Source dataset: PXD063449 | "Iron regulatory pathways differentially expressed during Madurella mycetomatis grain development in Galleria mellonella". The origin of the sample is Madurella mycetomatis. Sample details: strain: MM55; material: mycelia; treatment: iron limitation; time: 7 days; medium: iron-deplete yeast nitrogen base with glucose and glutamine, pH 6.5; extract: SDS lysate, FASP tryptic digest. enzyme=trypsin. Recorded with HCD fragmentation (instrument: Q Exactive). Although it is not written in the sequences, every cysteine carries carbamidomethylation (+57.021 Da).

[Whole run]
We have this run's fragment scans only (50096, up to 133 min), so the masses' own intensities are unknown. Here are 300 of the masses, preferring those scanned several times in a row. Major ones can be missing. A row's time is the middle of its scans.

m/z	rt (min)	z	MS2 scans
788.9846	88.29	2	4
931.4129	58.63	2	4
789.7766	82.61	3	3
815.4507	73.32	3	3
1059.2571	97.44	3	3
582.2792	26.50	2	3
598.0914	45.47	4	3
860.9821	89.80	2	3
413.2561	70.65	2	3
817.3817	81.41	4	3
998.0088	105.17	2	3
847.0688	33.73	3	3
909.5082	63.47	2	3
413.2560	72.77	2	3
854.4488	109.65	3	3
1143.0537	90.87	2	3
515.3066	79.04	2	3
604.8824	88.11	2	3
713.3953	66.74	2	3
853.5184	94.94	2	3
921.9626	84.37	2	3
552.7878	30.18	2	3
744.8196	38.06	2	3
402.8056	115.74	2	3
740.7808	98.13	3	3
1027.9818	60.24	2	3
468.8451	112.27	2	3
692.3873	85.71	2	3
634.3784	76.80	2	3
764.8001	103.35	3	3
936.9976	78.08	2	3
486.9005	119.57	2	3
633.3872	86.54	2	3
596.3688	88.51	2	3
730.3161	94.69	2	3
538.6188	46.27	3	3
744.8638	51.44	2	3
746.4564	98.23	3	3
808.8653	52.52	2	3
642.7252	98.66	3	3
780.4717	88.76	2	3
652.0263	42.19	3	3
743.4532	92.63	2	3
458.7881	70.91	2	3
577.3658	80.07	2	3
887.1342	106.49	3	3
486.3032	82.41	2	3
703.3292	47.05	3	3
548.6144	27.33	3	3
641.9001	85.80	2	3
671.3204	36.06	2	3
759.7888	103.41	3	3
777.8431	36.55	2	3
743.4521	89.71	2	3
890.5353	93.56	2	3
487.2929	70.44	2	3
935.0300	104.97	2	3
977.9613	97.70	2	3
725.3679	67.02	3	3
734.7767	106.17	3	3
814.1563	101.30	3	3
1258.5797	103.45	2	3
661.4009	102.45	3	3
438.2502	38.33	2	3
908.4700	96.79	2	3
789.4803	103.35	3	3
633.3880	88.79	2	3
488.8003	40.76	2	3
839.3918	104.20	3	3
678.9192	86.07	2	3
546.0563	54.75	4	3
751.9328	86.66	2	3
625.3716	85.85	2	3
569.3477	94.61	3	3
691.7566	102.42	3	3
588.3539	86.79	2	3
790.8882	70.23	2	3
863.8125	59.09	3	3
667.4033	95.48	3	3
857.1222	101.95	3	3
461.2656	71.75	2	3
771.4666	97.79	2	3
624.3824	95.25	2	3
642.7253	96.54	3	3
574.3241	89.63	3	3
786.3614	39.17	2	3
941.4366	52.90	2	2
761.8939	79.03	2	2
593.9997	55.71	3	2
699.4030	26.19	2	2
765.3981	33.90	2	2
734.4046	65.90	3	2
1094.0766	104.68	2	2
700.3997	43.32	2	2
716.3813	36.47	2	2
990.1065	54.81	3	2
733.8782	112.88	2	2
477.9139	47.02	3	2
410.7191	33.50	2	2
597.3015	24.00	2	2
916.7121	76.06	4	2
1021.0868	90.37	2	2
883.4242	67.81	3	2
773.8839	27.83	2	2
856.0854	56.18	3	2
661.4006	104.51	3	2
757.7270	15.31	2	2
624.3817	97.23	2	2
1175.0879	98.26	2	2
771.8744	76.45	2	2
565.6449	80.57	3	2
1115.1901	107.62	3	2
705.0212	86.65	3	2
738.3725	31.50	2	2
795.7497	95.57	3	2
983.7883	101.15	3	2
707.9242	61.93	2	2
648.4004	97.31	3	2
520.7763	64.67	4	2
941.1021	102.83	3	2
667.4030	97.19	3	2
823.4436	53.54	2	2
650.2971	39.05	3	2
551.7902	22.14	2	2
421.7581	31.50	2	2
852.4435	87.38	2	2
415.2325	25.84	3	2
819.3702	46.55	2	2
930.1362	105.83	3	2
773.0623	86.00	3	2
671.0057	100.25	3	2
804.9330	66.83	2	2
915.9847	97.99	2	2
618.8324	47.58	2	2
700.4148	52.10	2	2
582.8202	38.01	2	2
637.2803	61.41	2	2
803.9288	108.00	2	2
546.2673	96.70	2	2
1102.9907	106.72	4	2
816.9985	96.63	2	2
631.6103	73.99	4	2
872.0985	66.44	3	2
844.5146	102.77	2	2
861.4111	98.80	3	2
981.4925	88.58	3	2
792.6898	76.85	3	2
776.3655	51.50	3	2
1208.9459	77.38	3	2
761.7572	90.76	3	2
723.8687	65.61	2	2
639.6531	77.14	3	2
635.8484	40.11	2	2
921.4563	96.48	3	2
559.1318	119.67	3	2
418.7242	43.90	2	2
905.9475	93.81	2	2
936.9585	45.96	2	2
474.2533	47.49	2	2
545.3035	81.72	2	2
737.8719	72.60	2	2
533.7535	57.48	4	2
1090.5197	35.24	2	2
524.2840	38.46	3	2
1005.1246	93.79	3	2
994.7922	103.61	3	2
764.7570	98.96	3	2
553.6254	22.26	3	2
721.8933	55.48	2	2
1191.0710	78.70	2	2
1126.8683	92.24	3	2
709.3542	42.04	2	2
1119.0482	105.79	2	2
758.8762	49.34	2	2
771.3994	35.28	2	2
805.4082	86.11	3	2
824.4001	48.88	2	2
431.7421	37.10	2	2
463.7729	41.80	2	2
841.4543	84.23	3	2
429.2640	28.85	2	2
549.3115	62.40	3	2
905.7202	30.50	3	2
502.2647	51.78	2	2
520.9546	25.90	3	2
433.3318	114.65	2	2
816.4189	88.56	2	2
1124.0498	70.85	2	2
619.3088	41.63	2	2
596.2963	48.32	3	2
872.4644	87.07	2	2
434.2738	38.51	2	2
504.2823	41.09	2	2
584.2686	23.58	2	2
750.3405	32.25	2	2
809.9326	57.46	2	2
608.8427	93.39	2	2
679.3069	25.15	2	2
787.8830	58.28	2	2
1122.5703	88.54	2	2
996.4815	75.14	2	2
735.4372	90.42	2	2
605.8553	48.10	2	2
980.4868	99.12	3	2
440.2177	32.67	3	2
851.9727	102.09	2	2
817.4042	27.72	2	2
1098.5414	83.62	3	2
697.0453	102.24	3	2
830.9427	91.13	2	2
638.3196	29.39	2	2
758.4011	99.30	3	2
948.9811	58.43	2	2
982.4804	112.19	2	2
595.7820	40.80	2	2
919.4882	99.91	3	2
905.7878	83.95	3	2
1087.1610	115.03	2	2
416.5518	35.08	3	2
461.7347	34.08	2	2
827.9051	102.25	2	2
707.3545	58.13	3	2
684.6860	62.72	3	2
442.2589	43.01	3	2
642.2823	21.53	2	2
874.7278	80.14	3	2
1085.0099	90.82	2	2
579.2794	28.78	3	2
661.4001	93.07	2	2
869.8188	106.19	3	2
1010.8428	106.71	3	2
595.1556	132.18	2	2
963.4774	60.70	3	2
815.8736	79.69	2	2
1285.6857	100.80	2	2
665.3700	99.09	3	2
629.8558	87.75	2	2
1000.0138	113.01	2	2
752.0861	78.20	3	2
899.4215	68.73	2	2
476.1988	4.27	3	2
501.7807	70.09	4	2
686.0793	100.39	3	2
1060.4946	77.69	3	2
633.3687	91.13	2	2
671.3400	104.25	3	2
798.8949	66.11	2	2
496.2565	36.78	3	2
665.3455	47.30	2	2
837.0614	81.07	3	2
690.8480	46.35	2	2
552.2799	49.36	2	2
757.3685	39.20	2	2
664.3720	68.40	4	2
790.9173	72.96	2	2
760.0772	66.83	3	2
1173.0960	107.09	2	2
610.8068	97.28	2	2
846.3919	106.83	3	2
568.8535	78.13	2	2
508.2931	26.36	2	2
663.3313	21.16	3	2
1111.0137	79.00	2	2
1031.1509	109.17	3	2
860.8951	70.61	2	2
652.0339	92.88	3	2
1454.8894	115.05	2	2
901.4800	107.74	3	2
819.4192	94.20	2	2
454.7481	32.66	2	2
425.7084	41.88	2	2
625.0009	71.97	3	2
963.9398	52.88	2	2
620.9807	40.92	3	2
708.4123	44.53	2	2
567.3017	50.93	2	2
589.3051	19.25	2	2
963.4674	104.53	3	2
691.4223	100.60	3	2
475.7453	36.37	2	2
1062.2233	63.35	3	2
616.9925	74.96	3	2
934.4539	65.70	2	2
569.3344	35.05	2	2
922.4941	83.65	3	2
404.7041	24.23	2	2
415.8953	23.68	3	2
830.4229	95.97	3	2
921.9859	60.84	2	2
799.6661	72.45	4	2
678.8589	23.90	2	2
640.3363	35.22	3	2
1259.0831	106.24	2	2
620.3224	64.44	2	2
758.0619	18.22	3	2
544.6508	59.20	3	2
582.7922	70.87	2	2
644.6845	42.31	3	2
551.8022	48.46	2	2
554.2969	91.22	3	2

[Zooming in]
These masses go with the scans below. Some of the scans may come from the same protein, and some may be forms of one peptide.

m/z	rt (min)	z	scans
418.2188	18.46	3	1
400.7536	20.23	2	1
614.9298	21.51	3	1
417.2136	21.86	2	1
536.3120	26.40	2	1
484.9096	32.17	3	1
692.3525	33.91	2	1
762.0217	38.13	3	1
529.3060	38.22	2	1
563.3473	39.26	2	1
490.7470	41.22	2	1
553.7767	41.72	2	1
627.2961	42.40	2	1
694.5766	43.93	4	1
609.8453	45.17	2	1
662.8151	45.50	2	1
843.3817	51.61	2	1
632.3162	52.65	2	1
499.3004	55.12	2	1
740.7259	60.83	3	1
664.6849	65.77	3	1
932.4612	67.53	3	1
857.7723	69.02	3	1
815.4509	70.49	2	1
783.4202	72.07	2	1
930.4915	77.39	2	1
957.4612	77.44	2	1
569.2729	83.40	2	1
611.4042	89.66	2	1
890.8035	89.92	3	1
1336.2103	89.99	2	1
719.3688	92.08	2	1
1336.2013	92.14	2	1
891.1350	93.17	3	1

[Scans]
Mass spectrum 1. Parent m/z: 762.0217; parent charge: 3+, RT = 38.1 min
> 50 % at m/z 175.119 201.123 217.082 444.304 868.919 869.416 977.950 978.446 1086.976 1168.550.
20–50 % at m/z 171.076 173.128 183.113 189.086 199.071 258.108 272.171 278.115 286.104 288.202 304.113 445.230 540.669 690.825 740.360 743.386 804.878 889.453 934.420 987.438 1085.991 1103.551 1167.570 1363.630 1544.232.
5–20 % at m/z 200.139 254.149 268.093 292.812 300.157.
Peaks accounted for:
a2	173.128
y1	175.119
b2-H2O	183.113
int. SE-CO	189.086
int. SE-H2O	199.071
b2	201.123
int. SE	217.082
int. GAE	258.108
int. YN	278.115
int. SES-H2O	286.104
int. AEV	300.157
int. SES	304.113
y3	444.304
y7 2+	445.230
y11 2+	690.825
y12 2+	740.360
y6-NH3	743.386
y13 2+	804.878
y15 2+	868.919
y15 2+ M+1	869.416
y7	889.453
y16 2+	934.420
y17 2+	977.950
y17 2+ M+1	978.446
y8-NH3	987.438
y19 2+	1085.991
y9	1103.551
y11-NH3	1363.630
Proposed peptide: ISESMGAEVYNVDENSDLRR (prob. 99%)
Protein: V-type proton ATPase subunit a (MMYC01_209088, A0A175VTB0)

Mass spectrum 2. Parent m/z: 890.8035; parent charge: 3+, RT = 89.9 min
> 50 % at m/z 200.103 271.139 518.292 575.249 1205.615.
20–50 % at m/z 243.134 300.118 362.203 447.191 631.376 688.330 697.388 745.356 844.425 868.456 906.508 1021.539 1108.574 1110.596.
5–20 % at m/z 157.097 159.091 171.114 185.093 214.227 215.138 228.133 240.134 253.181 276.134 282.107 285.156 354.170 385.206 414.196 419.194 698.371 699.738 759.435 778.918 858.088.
Peaks accounted for:
int. GV	157.097
int. GL	171.114
int. PS	185.093
b2	200.103
int. EL-CO	215.138
int. LN	228.133
int. EL	243.134
b3	271.139
int. FQ	276.134
int. PSD-H2O	282.107
int. LNG	285.156
int. PSD	300.118
y3	362.203
int. AIAE	385.206
int. ELNG	414.196
y5	518.292
int. PSDFQ	575.249
y6	631.376
int. PSDFQI	688.330
b7	697.388
y7	759.435
b9	868.456
y8	906.508
y9	1021.539
y10	1108.574
y11	1205.615
Proposed peptide: AQAIAELNGLELEIPSDFQIGVTNK (prob. 99%)
Protein: Elongation factor 1-gamma (MMYC01_210205, A0A175VPX8)

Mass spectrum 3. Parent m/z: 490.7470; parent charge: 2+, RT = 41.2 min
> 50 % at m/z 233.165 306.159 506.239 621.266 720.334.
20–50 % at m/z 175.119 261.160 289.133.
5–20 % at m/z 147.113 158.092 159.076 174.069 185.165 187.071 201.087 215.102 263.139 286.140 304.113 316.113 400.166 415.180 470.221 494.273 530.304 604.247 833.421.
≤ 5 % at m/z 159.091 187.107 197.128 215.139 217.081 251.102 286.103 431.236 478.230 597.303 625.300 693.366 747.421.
Peaks accounted for:
y1-NH3	158.092
int. DA-CO	159.076
y1	175.119
int. DA	187.071
int. VD-CO	187.107
int. AE	201.087
int. VD	215.102
a2	233.165
b2	261.160
int. VDA	286.140
y2-NH3	289.133
y2	306.159
int. DAE	316.113
int. VDAE	415.180
y4	506.239
y5	621.266
y6	720.334
y7	833.421
Proposed peptide: FLVDAEMR (prob. 99%)
Protein: Elongation factor 1-gamma (MMYC01_210205, A0A175VPX8)

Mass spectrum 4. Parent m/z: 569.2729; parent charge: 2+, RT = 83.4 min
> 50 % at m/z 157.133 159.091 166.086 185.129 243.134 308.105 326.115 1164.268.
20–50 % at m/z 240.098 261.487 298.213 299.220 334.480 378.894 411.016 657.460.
Peaks accounted for:
a2	157.133
immonium W	159.091
y1	166.086
b2	185.129
int. IE	243.134
b3	298.213
y2-H2O	308.105
y2	326.115
Proposed peptide: ALIEQWACF (prob. 99%)
Protein: Elongation factor 1-gamma (MMYC01_210205, A0A175VPX8)

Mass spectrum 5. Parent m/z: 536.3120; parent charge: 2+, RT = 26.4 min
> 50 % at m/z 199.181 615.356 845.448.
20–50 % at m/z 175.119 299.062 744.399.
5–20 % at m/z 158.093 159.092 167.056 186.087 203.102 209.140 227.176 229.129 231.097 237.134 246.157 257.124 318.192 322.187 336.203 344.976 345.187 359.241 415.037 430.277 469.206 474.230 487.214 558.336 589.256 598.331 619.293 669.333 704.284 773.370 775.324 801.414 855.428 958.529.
Peaks accounted for:
y1-NH3	158.093
y1	175.119
int. GQ	186.087
a2	199.181
int. TE-CO	203.102
b2	227.176
y2-NH3	229.129
int. TE	231.097
y2	246.157
int. GQA	257.124
y3	359.241
y4	430.277
y5	558.336
y6-NH3	598.331
y6	615.356
y7	744.399
y8	845.448
y9	958.529
Proposed peptide: LLTEGQAIAR (prob. 99%)
Protein: Elongation factor 1-gamma (MMYC01_210205, A0A175VPX8)

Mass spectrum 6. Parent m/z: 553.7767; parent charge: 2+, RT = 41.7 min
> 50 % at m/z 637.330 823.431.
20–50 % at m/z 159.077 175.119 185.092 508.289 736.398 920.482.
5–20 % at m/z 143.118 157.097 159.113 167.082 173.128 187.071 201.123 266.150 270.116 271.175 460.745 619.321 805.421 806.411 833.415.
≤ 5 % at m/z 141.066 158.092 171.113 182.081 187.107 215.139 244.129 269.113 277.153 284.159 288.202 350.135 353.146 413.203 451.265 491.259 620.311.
Peaks accounted for:
int. PS-CO	157.097
y1-NH3	158.092
a2	159.077
int. SV-CO	159.113
int. PS-H2O	167.082
y1	175.119
int. PS	185.092
b2	187.071
int. SV	187.107
int. PSV-H2O	266.150
y2-NH3	271.175
int. YL	277.153
int. PSV	284.159
y2	288.202
int. EGY	350.135
b4-H2O	353.146
int. PSVE	413.203
y3	451.265
y8 2+	460.745
y4-NH3	491.259
y4	508.289
y5-H2O	619.321
y5	637.330
y6	736.398
y7-H2O	805.421
y7-NH3	806.411
y7	823.431
y8	920.482
Proposed peptide: DAPSVEGYLR (prob. 99%)
Protein: Elongation factor 1-gamma (MMYC01_210205, A0A175VPX8)

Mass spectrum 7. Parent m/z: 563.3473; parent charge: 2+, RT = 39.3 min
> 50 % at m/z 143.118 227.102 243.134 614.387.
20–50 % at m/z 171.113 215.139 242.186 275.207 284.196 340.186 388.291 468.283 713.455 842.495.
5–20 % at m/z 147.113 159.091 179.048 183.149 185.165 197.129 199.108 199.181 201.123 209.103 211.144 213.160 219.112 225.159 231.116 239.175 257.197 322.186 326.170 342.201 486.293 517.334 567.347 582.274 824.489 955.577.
Peaks accounted for:
a2	143.118
y1	147.113
b2	171.113
int. VP	197.129
int. PE-CO	199.108
int. LE-CO	215.139
int. PE	227.102
int. LK	242.186
int. LE	243.134
y2-H2O	257.197
y2	275.207
b3	284.196
int. EVP	326.170
int. PEL	340.186
int. LEV	342.201
y3	388.291
int. PELK	468.283
y4	517.334
y5	614.387
y6	713.455
y7-H2O	824.489
y7	842.495
y8	955.577
Proposed peptide: GLLEVPELKK (prob. 99%)
Protein: Elongation factor 1-gamma (MMYC01_210205, A0A175VPX8)

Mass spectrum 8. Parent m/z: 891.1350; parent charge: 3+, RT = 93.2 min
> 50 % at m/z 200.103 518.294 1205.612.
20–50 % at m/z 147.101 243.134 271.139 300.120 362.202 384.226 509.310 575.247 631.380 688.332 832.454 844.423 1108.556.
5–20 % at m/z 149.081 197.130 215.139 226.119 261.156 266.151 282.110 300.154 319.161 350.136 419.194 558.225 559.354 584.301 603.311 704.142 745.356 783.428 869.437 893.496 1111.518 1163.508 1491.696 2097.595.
Against scan 2, this peptide measures about 0.99 Da heavier. Shared peaks include that scan's b2, b3, y3, y5, y6, y10 and y11. Shifted by that mass: that scan's b9 to 869.437.
Peaks accounted for:
b2	200.103
int. EL-CO	215.139
int. EL	243.134
y2	261.156
b3	271.139
int. PSD-H2O	282.110
int. PSD	300.120
int. GLE	300.154
int. SDF	350.136
y3	362.202
b4	384.226
y5	518.294
int. PSDFQ	575.247
b6	584.301
y11 2+	603.311
y6	631.380
int. PSDFQI	688.332
b9	869.437
y10	1108.556
y11	1205.612
Proposed peptide: AQAIAELN(deam)GLELEIPSDFQIGVTNK (prob. 90%)
Protein: Elongation factor 1-gamma (MMYC01_210205, A0A175VPX8)

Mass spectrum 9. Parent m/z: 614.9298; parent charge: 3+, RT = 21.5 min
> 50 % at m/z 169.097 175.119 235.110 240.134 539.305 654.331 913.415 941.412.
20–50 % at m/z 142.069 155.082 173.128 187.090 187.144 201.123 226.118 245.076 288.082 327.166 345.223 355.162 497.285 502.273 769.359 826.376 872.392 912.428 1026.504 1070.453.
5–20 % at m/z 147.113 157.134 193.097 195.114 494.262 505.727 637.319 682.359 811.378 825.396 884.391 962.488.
Peaks accounted for:
b2-H2O	169.097
y1	175.119
b3-H2O	240.134
int. DGD	288.082
y3	345.223
y5	539.305
y6	654.331
y7	769.359
y8	884.391
y9	941.412
y10	1070.453
Proposed peptide: VSALDGDDEGDDN(deam)GHAVR (prob. 90%)
Protein: V-type proton ATPase subunit a (MMYC01_209088, A0A175VTB0)

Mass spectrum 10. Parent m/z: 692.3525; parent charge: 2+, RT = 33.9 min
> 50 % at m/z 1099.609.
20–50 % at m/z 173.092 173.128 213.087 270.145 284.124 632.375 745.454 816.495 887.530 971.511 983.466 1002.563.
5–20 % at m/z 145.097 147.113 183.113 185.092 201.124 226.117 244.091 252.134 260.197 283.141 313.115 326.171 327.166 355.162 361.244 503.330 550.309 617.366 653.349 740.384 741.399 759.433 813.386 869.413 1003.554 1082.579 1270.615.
Peaks accounted for:
y1	147.113
a2	173.128
b2-H2O	183.113
b2	201.124
y2	260.197
b3-H2O	270.145
y3	361.244
y5	653.349
y6	740.384
y8	983.466
y11	1270.615
Proposed peptide: ISSLNESYETLK (prob. 99%)
Protein: V-type proton ATPase subunit a (MMYC01_209088, A0A175VTB0)
Probable co-eluting peptide: TAIPDAAIESIRK (2+, m/z 692.89): b2 173.092, y4 503.330, y5 632.375, y6 745.454, y7 816.495, y8 887.530, y9 1002.563, y10 1099.609

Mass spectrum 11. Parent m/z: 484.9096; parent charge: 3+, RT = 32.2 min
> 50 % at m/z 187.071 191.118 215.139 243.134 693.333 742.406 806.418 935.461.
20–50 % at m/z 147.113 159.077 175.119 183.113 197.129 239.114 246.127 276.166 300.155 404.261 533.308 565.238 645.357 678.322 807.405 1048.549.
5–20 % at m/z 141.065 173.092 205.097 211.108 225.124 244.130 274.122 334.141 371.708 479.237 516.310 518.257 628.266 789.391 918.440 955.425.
Peaks accounted for:
y1	147.113
int. GE-CO	159.077
int. GE	187.071
a2	191.118
int. FG	205.097
int. EL-CO	215.139
int. EL-H2O	225.124
int. EL	243.134
int. LC-CO	246.127
int. LC	274.122
int. GEL	300.155
int. FGE	334.141
y3	404.261
precursor-NH3 3+	479.237
b5	518.257
y4	533.308
y5	693.333
y6-NH3	789.391
y6	806.418
y7-NH3	918.440
y7	935.461
y8	1048.549
Proposed peptide: AFGELELCETRK (prob. 99%)
Protein: Elongation factor 1-gamma (MMYC01_210205, A0A175VPX8)

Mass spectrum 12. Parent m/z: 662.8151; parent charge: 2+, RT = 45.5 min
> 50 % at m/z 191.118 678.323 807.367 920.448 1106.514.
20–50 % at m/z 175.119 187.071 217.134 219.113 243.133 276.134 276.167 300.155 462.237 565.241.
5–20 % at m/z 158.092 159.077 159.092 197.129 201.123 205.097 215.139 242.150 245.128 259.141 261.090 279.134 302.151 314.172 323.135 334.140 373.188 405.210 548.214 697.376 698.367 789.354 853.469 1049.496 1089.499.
Against scan 11, the neutral mass is about 128.09 Da lighter. Shifted by that mass: that scan's y3 to 276.167 (y2 here), y4 to 405.210 (y3 here), y5 to 565.241 (y4 here), y6 to 678.323 (y5 here), y7 to 807.367 (y6 here).
Peaks accounted for:
y1-NH3	158.092
int. GE-CO	159.077
y1	175.119
int. GE	187.071
a2	191.118
int. FG	205.097
int. EL-CO	215.139
b2	219.113
int. EL	243.133
y2-NH3	259.141
b3	276.134
y2	276.167
int. GEL	300.155
int. FGE	334.140
y3	405.210
y4-NH3	548.214
y4	565.241
y5	678.323
y6-H2O	789.354
y6	807.367
y7	920.448
y8	1049.496
y9-NH3	1089.499
y9	1106.514
Proposed peptide: AFGELELCETR (prob. 99%)
Protein: Elongation factor 1-gamma (MMYC01_210205, A0A175VPX8)

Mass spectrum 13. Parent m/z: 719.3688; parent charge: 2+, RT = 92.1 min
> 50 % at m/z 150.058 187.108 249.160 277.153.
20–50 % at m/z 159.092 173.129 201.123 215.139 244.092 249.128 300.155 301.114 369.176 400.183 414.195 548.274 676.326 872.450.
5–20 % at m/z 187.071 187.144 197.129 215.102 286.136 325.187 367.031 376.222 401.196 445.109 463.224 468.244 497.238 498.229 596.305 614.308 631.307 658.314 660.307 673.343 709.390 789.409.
Peaks accounted for:
y1	150.058
y2	249.128
a2	249.160
b2	277.153
int. ADV	286.136
int. LAD	300.155
int. GDQ	301.114
b3	376.222
int. VGDQ	400.183
int. GDQL	414.195
b5	548.274
y6-H2O	631.307
b6-H2O	658.314
b6	676.326
b7	789.409
b8-H2O	872.450
Proposed peptide: YLVGDQLTLADVM (prob. 99%)
Protein: Elongation factor 1-gamma (MMYC01_210205, A0A175VPX8)

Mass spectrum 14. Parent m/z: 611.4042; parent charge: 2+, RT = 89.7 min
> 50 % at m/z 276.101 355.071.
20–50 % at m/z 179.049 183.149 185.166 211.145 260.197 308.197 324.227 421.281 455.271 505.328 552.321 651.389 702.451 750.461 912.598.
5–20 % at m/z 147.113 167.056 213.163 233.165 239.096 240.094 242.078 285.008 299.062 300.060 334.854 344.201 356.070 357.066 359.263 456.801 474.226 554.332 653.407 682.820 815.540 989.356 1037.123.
Peaks accounted for:
y1	147.113
a2	185.166
b2	213.163
y2	260.197
int. PPL	308.197
int. PLL	324.227
int. LMV	344.201
y3	359.263
int. PPLL	421.281
int. PLLM	455.271
y8 2+	456.801
y9 2+	505.328
int. PPLLM	552.321
int. PPLLMV	651.389
int. PLLMVV	653.407
y6	702.451
y7	815.540
y8	912.598
Proposed peptide: LVPPLLMVVLK (prob. 99%)
Protein: Elongation factor 1-gamma (MMYC01_210205, A0A175VPX8)

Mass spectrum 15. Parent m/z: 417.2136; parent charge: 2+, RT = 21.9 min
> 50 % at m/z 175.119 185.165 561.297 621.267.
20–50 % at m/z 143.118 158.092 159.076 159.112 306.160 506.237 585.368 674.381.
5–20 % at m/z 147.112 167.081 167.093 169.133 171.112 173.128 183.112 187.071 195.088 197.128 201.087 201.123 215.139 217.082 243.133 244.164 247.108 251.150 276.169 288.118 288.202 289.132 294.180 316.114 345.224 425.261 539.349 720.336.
Compared with scan 3, the neutral mass is about 147.07 Da lighter. The peaks in common include that scan's y1, y2, y4, y5 and y6.
Peaks accounted for:
y1-NH3	158.092
int. DA-CO	159.076
y1	175.119
a2	185.165
int. DA	187.071
int. AE	201.087
y2-NH3	289.132
y2	306.160
int. DAE	316.114
y4	506.237
y5	621.267
y6	720.336
Proposed peptide: LVDAEMR (prob. 99%)
Protein: Elongation factor 1-gamma (MMYC01_210205, A0A175VPX8)

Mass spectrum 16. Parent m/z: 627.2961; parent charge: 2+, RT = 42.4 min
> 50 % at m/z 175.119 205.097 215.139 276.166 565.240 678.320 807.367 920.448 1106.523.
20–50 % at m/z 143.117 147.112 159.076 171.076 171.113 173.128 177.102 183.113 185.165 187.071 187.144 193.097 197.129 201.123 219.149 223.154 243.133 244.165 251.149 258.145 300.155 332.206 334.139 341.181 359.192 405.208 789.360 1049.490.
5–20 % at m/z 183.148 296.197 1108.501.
Relative to scan 12, the neutral mass is about 71.04 Da lighter. Recurring here: that scan's y2, y3, y4, y5, y6, y7, y8 and y9. Shifted by that mass: scan 12's b3 to 205.097 (b2 here).
Peaks accounted for:
int. GE-CO	159.076
y1	175.119
a2	177.102
int. GE	187.071
b2	205.097
int. EL-CO	215.139
int. EL	243.133
y2	276.166
int. GEL	300.155
b3	334.139
y3	405.208
y4	565.240
y5	678.320
y6-H2O	789.360
y6	807.367
y7	920.448
y8	1049.490
y9	1106.523
Proposed peptide: FGELELCETR (prob. 99%)
Protein: Elongation factor 1-gamma (MMYC01_210205, A0A175VPX8)

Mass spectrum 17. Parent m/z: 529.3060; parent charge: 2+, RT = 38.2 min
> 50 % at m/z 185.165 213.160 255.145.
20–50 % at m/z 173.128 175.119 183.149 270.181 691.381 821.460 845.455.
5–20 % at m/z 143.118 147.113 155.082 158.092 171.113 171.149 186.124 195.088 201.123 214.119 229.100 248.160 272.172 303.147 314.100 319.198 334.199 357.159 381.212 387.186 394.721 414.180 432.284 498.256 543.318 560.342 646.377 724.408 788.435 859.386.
Peaks accounted for:
int. LG-CO	143.118
y1	147.113
int. GP	155.082
int. LG	171.113
a2	185.165
b2	213.160
int. PM	229.100
y2	248.160
b3	270.181
y3	319.198
int. PMQ	357.159
y7 2+	394.721
int. GPMQ	414.180
y4	432.284
y5-NH3	543.318
y5	560.342
y6	691.381
y7	788.435
y8	845.455
Proposed peptide: VLGPMQLATK (prob. 99%)
Protein: Elongation factor 1-gamma (MMYC01_210205, A0A175VPX8)

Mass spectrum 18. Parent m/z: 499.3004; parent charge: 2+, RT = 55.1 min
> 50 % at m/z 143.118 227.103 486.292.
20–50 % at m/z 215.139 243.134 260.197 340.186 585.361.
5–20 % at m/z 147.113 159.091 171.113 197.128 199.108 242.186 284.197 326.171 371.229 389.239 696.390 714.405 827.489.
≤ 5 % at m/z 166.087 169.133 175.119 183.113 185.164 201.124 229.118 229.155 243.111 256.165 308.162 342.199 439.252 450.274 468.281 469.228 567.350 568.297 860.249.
Compared with scan 7, the neutral mass is about 128.09 Da lighter. Recurring here: scan 7's b2, b3 and y1. Shifted by that mass: scan 7's y3 to 260.197 (y2 here), y4 to 389.239 (y3 here), y5 to 486.292 (y4 here), y6 to 585.361 (y5 here), y7 to 714.405 (y6 here).
Peaks accounted for:
a2	143.118
y1	147.113
int. VP-CO	169.133
b2	171.113
int. VP	197.128
int. PE-CO	199.108
int. EV-CO	201.124
int. LE-CO	215.139
int. PE	227.103
int. EV	229.118
y2-H2O	242.186
int. LE	243.134
y2	260.197
b3	284.197
int. EVP-H2O	308.162
int. EVP	326.171
int. PEL	340.186
int. LEV	342.199
y3-H2O	371.229
y3	389.239
int. LEVP	439.252
y4-H2O	468.281
y4	486.292
y5-H2O	567.350
y5	585.361
y6-H2O	696.390
y6	714.405
y7	827.489
Proposed peptide: GLLEVPELK (prob. 99%)
Protein: Elongation factor 1-gamma (MMYC01_210205, A0A175VPX8)

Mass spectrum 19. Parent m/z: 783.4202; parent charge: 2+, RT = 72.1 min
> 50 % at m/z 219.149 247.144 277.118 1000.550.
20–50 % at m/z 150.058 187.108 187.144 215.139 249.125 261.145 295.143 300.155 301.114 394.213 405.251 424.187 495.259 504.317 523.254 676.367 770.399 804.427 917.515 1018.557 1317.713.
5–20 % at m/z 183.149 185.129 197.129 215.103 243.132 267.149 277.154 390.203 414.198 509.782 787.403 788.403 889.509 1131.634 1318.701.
Against scan 13, the neutral mass is about 128.10 Da heavier. The peaks in common include scan 13's y1 and y2. Shifted by that mass: scan 13's b2 to 405.251 (b3 here), b3 to 504.317 (b4 here), b5 to 676.367 (b6 here), b6 to 804.427 (b7 here), b7 to 917.515 (b8 here).
Peaks accounted for:
y1	150.058
y2	249.125
int. LAD	300.155
int. GDQ	301.114
b3	405.251
int. GDQL	414.198
b4	504.317
b9 2+	509.782
b6	676.367
b7-NH3	787.403
b7	804.427
a8	889.509
b8	917.515
b9-H2O	1000.550
b9	1018.557
b10	1131.634
b12	1317.713
Proposed peptide: KYLVGDQLTLADVM (prob. 90%)
Protein: Elongation factor 1-gamma (MMYC01_210205, A0A175VPX8)

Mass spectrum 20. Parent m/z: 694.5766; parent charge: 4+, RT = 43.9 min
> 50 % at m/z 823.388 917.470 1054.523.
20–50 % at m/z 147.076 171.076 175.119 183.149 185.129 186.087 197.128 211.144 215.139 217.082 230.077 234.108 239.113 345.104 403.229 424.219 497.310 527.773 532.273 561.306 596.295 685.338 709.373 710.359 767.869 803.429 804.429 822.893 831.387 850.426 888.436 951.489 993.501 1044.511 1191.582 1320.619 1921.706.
Peaks accounted for:
y1	175.119
int. PL-CO	183.149
int. AI	185.129
int. PL	211.144
int. TD	217.082
int. DN	230.077
int. DND	345.104
y3	403.229
y9 2+	527.773
y4	532.273
y10 2+	596.295
y12 2+	710.359
y13 2+	767.869
y7	803.429
y7 M+1	804.429
y14-H2O 2+	822.893
y14-NH3 2+	823.388
y15 2+	888.436
y8	917.470
y17 2+	993.501
y9	1054.523
y10	1191.582
y11	1320.619
Proposed peptide: ASTDNDDAPLLQDVEHHNSAIEVER (prob. 99%)
Protein: V-type proton ATPase subunit a (MMYC01_209088, A0A175VTB0)

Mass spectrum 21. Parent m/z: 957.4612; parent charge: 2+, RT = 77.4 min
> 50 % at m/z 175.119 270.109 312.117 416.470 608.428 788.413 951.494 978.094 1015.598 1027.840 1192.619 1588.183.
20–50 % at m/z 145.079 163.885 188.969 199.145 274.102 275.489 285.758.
Peaks accounted for:
y1	175.119
b3	274.102
y7	788.413
y8	951.494
y10	1192.619
Proposed peptide: SADMSMVQLYISNEIGR (prob. 90%)
Protein: V-type proton ATPase subunit a (MMYC01_209088, A0A175VTB0)

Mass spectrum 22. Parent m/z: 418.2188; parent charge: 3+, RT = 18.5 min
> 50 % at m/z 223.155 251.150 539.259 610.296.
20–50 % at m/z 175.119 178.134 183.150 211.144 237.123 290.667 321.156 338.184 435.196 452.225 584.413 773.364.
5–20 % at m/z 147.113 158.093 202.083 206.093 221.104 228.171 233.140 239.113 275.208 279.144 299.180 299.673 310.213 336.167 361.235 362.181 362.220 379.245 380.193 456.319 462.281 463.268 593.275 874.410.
Peaks accounted for:
y1-NH3	158.093
y1	175.119
int. SN	202.083
int. HT-H2O	221.104
int. IH-CO	223.155
int. HT	239.113
int. IH	251.150
y2-NH3	321.156
y2	338.184
b3-H2O	361.235
b3-NH3	362.220
b3	379.245
y3-NH3	435.196
y3	452.225
b4-H2O	462.281
b4-NH3	463.268
y4	539.259
y5-NH3	593.275
y5	610.296
y6	773.364
y7	874.410
Proposed peptide: KIHTYASNYR (prob. 99%)
Protein: Elongation factor 1-gamma (MMYC01_210205, A0A175VPX8)

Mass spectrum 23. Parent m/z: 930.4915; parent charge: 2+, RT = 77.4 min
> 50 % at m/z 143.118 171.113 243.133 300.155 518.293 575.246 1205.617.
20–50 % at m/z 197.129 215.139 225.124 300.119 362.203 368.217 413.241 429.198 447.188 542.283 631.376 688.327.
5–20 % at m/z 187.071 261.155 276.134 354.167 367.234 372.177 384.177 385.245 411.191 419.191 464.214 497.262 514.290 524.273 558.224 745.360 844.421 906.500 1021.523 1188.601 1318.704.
Relative to scan 2, the neutral mass is about 810.42 Da lighter. The peaks in common include that scan's y3, y5, y6, y8, y9 and y11.
Peaks accounted for:
a2	143.118
b2	171.113
int. LE-CO	215.139
int. LE-H2O	225.124
int. LE	243.133
y2	261.155
int. FQ	276.134
int. PSD	300.119
b3	300.155
int. ELE-H2O	354.167
y3	362.203
int. ELE	372.177
a4	385.245
b4	413.241
int. PSDF	447.188
a5	514.290
y5	518.293
b5-H2O	524.273
b5	542.283
int. PSDFQ	575.246
y6	631.376
int. PSDFQI	688.327
y8	906.500
y9	1021.523
y11-NH3	1188.601
y11	1205.617
y12	1318.704
Proposed peptide: GLELEIPSDFQIGVTNK (prob. 99%)
Protein: Elongation factor 1-gamma (MMYC01_210205, A0A175VPX8)

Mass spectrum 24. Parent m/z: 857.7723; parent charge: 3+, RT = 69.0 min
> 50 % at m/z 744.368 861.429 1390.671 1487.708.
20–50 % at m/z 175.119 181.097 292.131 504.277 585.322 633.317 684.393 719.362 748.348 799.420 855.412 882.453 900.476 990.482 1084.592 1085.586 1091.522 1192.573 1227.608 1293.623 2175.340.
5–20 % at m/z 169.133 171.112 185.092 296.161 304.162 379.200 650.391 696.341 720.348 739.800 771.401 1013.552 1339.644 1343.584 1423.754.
Peaks accounted for:
y1	175.119
int. PPT	296.161
y2	304.162
y4	504.277
b5	585.322
y5	633.317
b6	684.393
y13 2+	744.368
y6	748.348
b7	799.420
y7	861.429
b8-H2O	882.453
b8	900.476
y8	990.482
b9	1013.552
b10	1084.592
b10 M+1	1085.586
y9	1091.522
y10	1192.573
y11	1293.623
y12	1390.671
y13	1487.708
Proposed peptide: KLDLDVDTLAPPTTTEIDELSER (prob. 99%)
Protein: V-type proton ATPase subunit a (MMYC01_209088, A0A175VTB0)

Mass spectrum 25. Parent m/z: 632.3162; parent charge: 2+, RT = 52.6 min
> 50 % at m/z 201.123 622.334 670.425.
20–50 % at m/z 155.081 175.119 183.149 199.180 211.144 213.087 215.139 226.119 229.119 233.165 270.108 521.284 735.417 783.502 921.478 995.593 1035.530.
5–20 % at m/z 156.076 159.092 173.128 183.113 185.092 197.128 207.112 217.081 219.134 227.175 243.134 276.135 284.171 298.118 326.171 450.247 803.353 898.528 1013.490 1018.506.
Peaks accounted for:
y1	175.119
a2	201.123
b2	229.119
y3	450.247
y4	521.284
y5	622.334
y6	735.417
y8	921.478
y9-NH3	1018.506
y9	1035.530
Proposed peptide: DLNGELTAFQR (prob. 90%)
Protein: V-type proton ATPase subunit a (MMYC01_209088, A0A175VTB0)

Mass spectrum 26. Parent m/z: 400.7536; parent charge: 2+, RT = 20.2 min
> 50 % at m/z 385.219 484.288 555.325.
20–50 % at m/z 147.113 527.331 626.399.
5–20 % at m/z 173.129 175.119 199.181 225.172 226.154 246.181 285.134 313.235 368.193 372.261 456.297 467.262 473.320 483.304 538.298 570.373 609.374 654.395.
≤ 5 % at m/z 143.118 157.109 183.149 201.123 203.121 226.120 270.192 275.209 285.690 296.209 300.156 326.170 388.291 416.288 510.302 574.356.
Peaks accounted for:
y1	147.113
y2	246.181
b2	270.192
b3-NH3	368.193
b3	385.219
y4	416.288
b4-NH3	467.262
b4	484.288
a5	527.331
b5-NH3	538.298
b5	555.325
a6	626.399
b6	654.395
Proposed peptide: RLDVAVK (prob. 99%)
Protein: Elongation factor 1-gamma (MMYC01_210205, A0A175VPX8)

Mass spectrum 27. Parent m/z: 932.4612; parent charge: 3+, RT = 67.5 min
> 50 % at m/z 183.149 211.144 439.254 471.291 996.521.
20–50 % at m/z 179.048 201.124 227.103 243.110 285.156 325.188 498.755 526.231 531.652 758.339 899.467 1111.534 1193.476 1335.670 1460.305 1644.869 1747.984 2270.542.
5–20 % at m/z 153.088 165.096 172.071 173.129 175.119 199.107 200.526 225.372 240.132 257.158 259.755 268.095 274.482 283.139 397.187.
Peaks accounted for:
b2	172.071
a3	257.158
int. PAN	283.139
b3	285.156
int. PVQ	325.188
int. PLID	439.254
y4	471.291
y9 2+	498.755
y8	899.467
y9	996.521
y10	1111.534
Proposed peptide: GNLYMNQAEIPEPLIDPANNEPVQK as its M+1 isotope (prob. 85%)
Protein: V-type proton ATPase subunit a (MMYC01_209088, A0A175VTB0)

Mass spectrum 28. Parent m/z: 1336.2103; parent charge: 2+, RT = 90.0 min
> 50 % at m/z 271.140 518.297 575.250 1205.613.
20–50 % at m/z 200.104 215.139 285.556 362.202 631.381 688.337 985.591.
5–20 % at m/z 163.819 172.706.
Peaks accounted for:
b2	200.104
b3	271.140
y3	362.202
y5	518.297
int. PSDFQ	575.250
y6	631.381
y11	1205.613
Proposed peptide: AQAIAELNGLELEIPSDFQIGVTNK as its M+1 isotope (prob. 85%); or AQAIAELN(deam)GLELEIPSDFQIGVTNK (prob. 5%)
Deamidation and a 13C precursor both add about 1 Da.
Protein: Elongation factor 1-gamma (MMYC01_210205, A0A175VPX8)

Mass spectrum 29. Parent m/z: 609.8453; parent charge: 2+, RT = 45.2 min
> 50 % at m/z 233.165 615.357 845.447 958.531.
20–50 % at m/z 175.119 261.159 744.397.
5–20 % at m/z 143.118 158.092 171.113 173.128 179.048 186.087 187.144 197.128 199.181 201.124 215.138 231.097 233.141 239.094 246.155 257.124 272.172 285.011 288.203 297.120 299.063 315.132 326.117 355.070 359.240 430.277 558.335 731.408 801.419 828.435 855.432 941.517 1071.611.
Compared with scan 5, the neutral mass is about 147.07 Da heavier. Recurring here: that scan's y2, y3, y4, y5, y6, y7, y8 and y9.
Peaks accounted for:
y1-NH3	158.092
y1	175.119
int. GQ	186.087
int. LT-CO	187.144
int. LT-H2O	197.128
int. LT	215.138
int. TE	231.097
a2	233.165
y2	246.155
int. GQA	257.124
b2	261.159
int. EGQ-H2O	297.120
int. EGQ	315.132
y3	359.240
y4	430.277
y5	558.335
y6	615.357
y7	744.397
y8	845.447
y9	958.531
y10	1071.611
Proposed peptide: FLLTEGQAIAR (prob. 99%)
Protein: Elongation factor 1-gamma (MMYC01_210205, A0A175VPX8)

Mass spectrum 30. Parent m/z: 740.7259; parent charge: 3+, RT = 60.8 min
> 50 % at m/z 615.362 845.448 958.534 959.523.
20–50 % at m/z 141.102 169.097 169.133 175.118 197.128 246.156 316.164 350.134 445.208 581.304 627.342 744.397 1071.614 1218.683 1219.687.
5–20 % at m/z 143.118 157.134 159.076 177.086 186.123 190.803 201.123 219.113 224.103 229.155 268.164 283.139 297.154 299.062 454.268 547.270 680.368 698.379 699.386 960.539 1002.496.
Compared with scan 29, this peptide measures about 1001.48 Da heavier. Shared peaks include scan 29's y1, y2, y6, y7, y8, y9 and y10.
Peaks accounted for:
int. PA-CO	141.102
int. SA	159.076
int. PA	169.097
a2	169.133
y1	175.118
int. GK	186.123
b2	197.128
int. AF	219.113
y2	246.156
b3	268.164
int. PAF	316.164
int. PAFE	445.208
y6	615.362
y7	744.397
y8	845.448
y9	958.534
b10	1002.496
y10	1071.614
y11	1218.683
y11 M+1	1219.687
Proposed peptide: VPAFESADGKFLLTEGQAIAR (prob. 99%)
Protein: Elongation factor 1-gamma (MMYC01_210205, A0A175VPX8)

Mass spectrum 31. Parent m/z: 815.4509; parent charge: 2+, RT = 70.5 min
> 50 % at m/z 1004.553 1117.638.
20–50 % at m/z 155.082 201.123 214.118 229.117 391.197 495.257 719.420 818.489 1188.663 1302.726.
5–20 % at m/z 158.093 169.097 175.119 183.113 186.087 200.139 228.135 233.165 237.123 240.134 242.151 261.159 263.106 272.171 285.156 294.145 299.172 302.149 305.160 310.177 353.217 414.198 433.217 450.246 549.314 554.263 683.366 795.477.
Peaks accounted for:
y1-NH3	158.093
y1	175.119
int. NA	186.087
int. VQ-CO	200.139
a2	201.123
int. VN	214.118
int. VQ	228.135
b2	229.117
int. ALG	242.151
int. VNA	285.156
int. NAL	299.172
y2-NH3	305.160
b3-H2O	310.177
y3-NH3	433.217
y3	450.246
b5-H2O	495.257
y4	549.314
b7	683.366
y6	719.420
y7	818.489
y9	1004.553
y10	1117.638
y11	1188.663
y12	1302.726
Proposed peptide: EVVNALGEVGLVQFR (prob. 99%)
Protein: V-type proton ATPase subunit a (MMYC01_209088, A0A175VTB0)

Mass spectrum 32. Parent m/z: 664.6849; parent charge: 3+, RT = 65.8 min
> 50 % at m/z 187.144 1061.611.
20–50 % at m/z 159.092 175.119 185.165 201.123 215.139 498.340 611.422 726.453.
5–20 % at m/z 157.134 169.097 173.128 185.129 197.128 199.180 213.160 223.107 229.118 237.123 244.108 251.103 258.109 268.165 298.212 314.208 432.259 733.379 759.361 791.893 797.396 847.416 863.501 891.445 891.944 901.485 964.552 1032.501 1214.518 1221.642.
Peaks accounted for:
int. IA-CO	157.134
immonium W	159.092
y1	175.119
int. IA	185.129
a2	187.144
b2-H2O	197.128
int. DL-CO	201.123
b2	215.139
int. DL	229.118
int. GW	244.108
int. AEG	258.109
int. LIA	298.212
y7 2+	432.259
y4	498.340
y5	611.422
y6	726.453
y13 2+	797.396
y8	964.552
y9	1061.611
y10	1221.642
Proposed peptide: TLIAEGWCPTHDLPLIR (prob. 99%)
Protein: V-type proton ATPase subunit a (MMYC01_209088, A0A175VTB0)

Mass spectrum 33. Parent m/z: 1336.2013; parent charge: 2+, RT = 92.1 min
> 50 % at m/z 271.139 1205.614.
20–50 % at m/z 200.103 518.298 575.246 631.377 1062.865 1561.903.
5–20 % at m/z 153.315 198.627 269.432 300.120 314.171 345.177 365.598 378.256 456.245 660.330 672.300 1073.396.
Peaks accounted for:
b2	200.103
b3	271.139
int. PSD	300.120
int. IAE	314.171
y3-NH3	345.177
y5	518.298
int. PSDFQ	575.246
y6	631.377
y11	1205.614
Proposed peptide: AQAIAELNGLELEIPSDFQIGVTNK as its M+1 isotope (prob. 50%); or AQAIAELN(deam)GLELEIPSDFQIGVTNK (prob. 10%)
Deamidation and a 13C precursor both add about 1 Da.
Protein: Elongation factor 1-gamma (MMYC01_210205, A0A175VPX8), if the peptide is right

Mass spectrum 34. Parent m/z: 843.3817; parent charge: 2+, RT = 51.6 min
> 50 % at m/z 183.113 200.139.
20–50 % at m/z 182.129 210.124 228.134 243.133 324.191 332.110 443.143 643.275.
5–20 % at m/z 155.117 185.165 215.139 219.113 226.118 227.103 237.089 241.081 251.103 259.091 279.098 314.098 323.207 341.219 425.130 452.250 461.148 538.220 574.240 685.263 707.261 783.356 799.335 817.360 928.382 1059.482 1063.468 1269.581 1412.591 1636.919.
Peaks accounted for:
a2	200.139
b2-H2O	210.124
b2	228.134
y2	237.089
int. ESD-H2O	314.098
b3-H2O	323.207
b3-NH3	324.191
int. ESD	332.110
b3	341.219
b4-H2O	452.250
y5	643.275
b7-H2O	783.356
b11-NH3	1269.581
Proposed peptide: QVLEESDELKDYMS (prob. 85%)
Protein: V-type proton ATPase subunit a (MMYC01_209088, A0A175VTB0)

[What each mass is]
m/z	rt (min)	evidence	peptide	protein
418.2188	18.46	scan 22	KIHTYASNYR	Elongation factor 1-gamma (A0A175VPX8)
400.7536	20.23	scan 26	RLDVAVK	Elongation factor 1-gamma (A0A175VPX8)
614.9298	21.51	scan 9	VSALDGDDEGDDN(deam)GHAVR	V-type proton ATPase subunit a (A0A175VTB0)
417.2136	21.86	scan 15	LVDAEMR	Elongation factor 1-gamma (A0A175VPX8)
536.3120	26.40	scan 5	LLTEGQAIAR	Elongation factor 1-gamma (A0A175VPX8)
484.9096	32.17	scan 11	AFGELELCETRK	Elongation factor 1-gamma (A0A175VPX8)
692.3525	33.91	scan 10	ISSLNESYETLK	V-type proton ATPase subunit a (A0A175VTB0)
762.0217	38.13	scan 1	ISESMGAEVYNVDENSDLRR	V-type proton ATPase subunit a (A0A175VTB0)
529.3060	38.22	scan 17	VLGPMQLATK	Elongation factor 1-gamma (A0A175VPX8)
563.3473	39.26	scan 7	GLLEVPELKK	Elongation factor 1-gamma (A0A175VPX8)
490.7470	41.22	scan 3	FLVDAEMR	Elongation factor 1-gamma (A0A175VPX8)
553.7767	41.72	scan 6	DAPSVEGYLR	Elongation factor 1-gamma (A0A175VPX8)
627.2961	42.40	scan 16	FGELELCETR	Elongation factor 1-gamma (A0A175VPX8)
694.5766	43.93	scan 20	ASTDNDDAPLLQDVEHHNSAIEVER	V-type proton ATPase subunit a (A0A175VTB0)
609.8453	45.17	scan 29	FLLTEGQAIAR	Elongation factor 1-gamma (A0A175VPX8)
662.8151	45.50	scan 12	AFGELELCETR	Elongation factor 1-gamma (A0A175VPX8)
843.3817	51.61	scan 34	QVLEESDELKDYMS	V-type proton ATPase subunit a (A0A175VTB0)
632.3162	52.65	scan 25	DLNGELTAFQR	V-type proton ATPase subunit a (A0A175VTB0)
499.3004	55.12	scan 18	GLLEVPELK	Elongation factor 1-gamma (A0A175VPX8)
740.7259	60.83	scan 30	VPAFESADGKFLLTEGQAIAR	Elongation factor 1-gamma (A0A175VPX8)
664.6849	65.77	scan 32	TLIAEGWCPTHDLPLIR	V-type proton ATPase subunit a (A0A175VTB0)
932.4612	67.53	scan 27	GNLYMNQAEIPEPLIDPANNEPVQK as its M+1 isotope	V-type proton ATPase subunit a (A0A175VTB0)
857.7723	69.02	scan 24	KLDLDVDTLAPPTTTEIDELSER	V-type proton ATPase subunit a (A0A175VTB0)
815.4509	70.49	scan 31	EVVNALGEVGLVQFR	V-type proton ATPase subunit a (A0A175VTB0)
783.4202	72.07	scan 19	KYLVGDQLTLADVM	Elongation factor 1-gamma (A0A175VPX8)
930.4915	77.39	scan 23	GLELEIPSDFQIGVTNK	Elongation factor 1-gamma (A0A175VPX8)
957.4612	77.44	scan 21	SADMSMVQLYISNEIGR	V-type proton ATPase subunit a (A0A175VTB0)
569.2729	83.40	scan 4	ALIEQWACF	Elongation factor 1-gamma (A0A175VPX8)
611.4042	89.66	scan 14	LVPPLLMVVLK	Elongation factor 1-gamma (A0A175VPX8)
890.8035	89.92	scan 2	AQAIAELNGLELEIPSDFQIGVTNK	Elongation factor 1-gamma (A0A175VPX8)
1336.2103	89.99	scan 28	AQAIAELNGLELEIPSDFQIGVTNK as its M+1 isotope	Elongation factor 1-gamma (A0A175VPX8)
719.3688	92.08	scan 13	YLVGDQLTLADVM	Elongation factor 1-gamma (A0A175VPX8)
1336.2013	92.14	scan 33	AQAIAELNGLELEIPSDFQIGVTNK as its M+1 isotope (only a guess)	Elongation factor 1-gamma (A0A175VPX8), if the peptide is right
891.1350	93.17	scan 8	AQAIAELN(deam)GLELEIPSDFQIGVTNK	Elongation factor 1-gamma (A0A175VPX8)

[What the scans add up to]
- Scans 1, 9, 10, 20, 21, 24, 25, 27, 31, 32 and 34: 11 peptides of V-type proton ATPase subunit a (MMYC01_209088, A0A175VTB0). These scans cover residues 11-53, 85-107, 115-126, 158-182, 214-238, 257-276, 339-355, 686-703 and 851-864 of its 864 residues.
- Scans 2, 3, 4, 5, 6, 7, 8, 11, 12, 13, 14, 15, 16, 17, 18, 19, 22, 23, 26, 28, 29 and 30: 20 peptides of Elongation factor 1-gamma (MMYC01_210205, A0A175VPX8). These scans cover residues 6-15, 19-43, 56-76, 97-105, 114-124, 146-152, 155-186 and 188-219 of its 221 residues. Scan 33 may belong here too.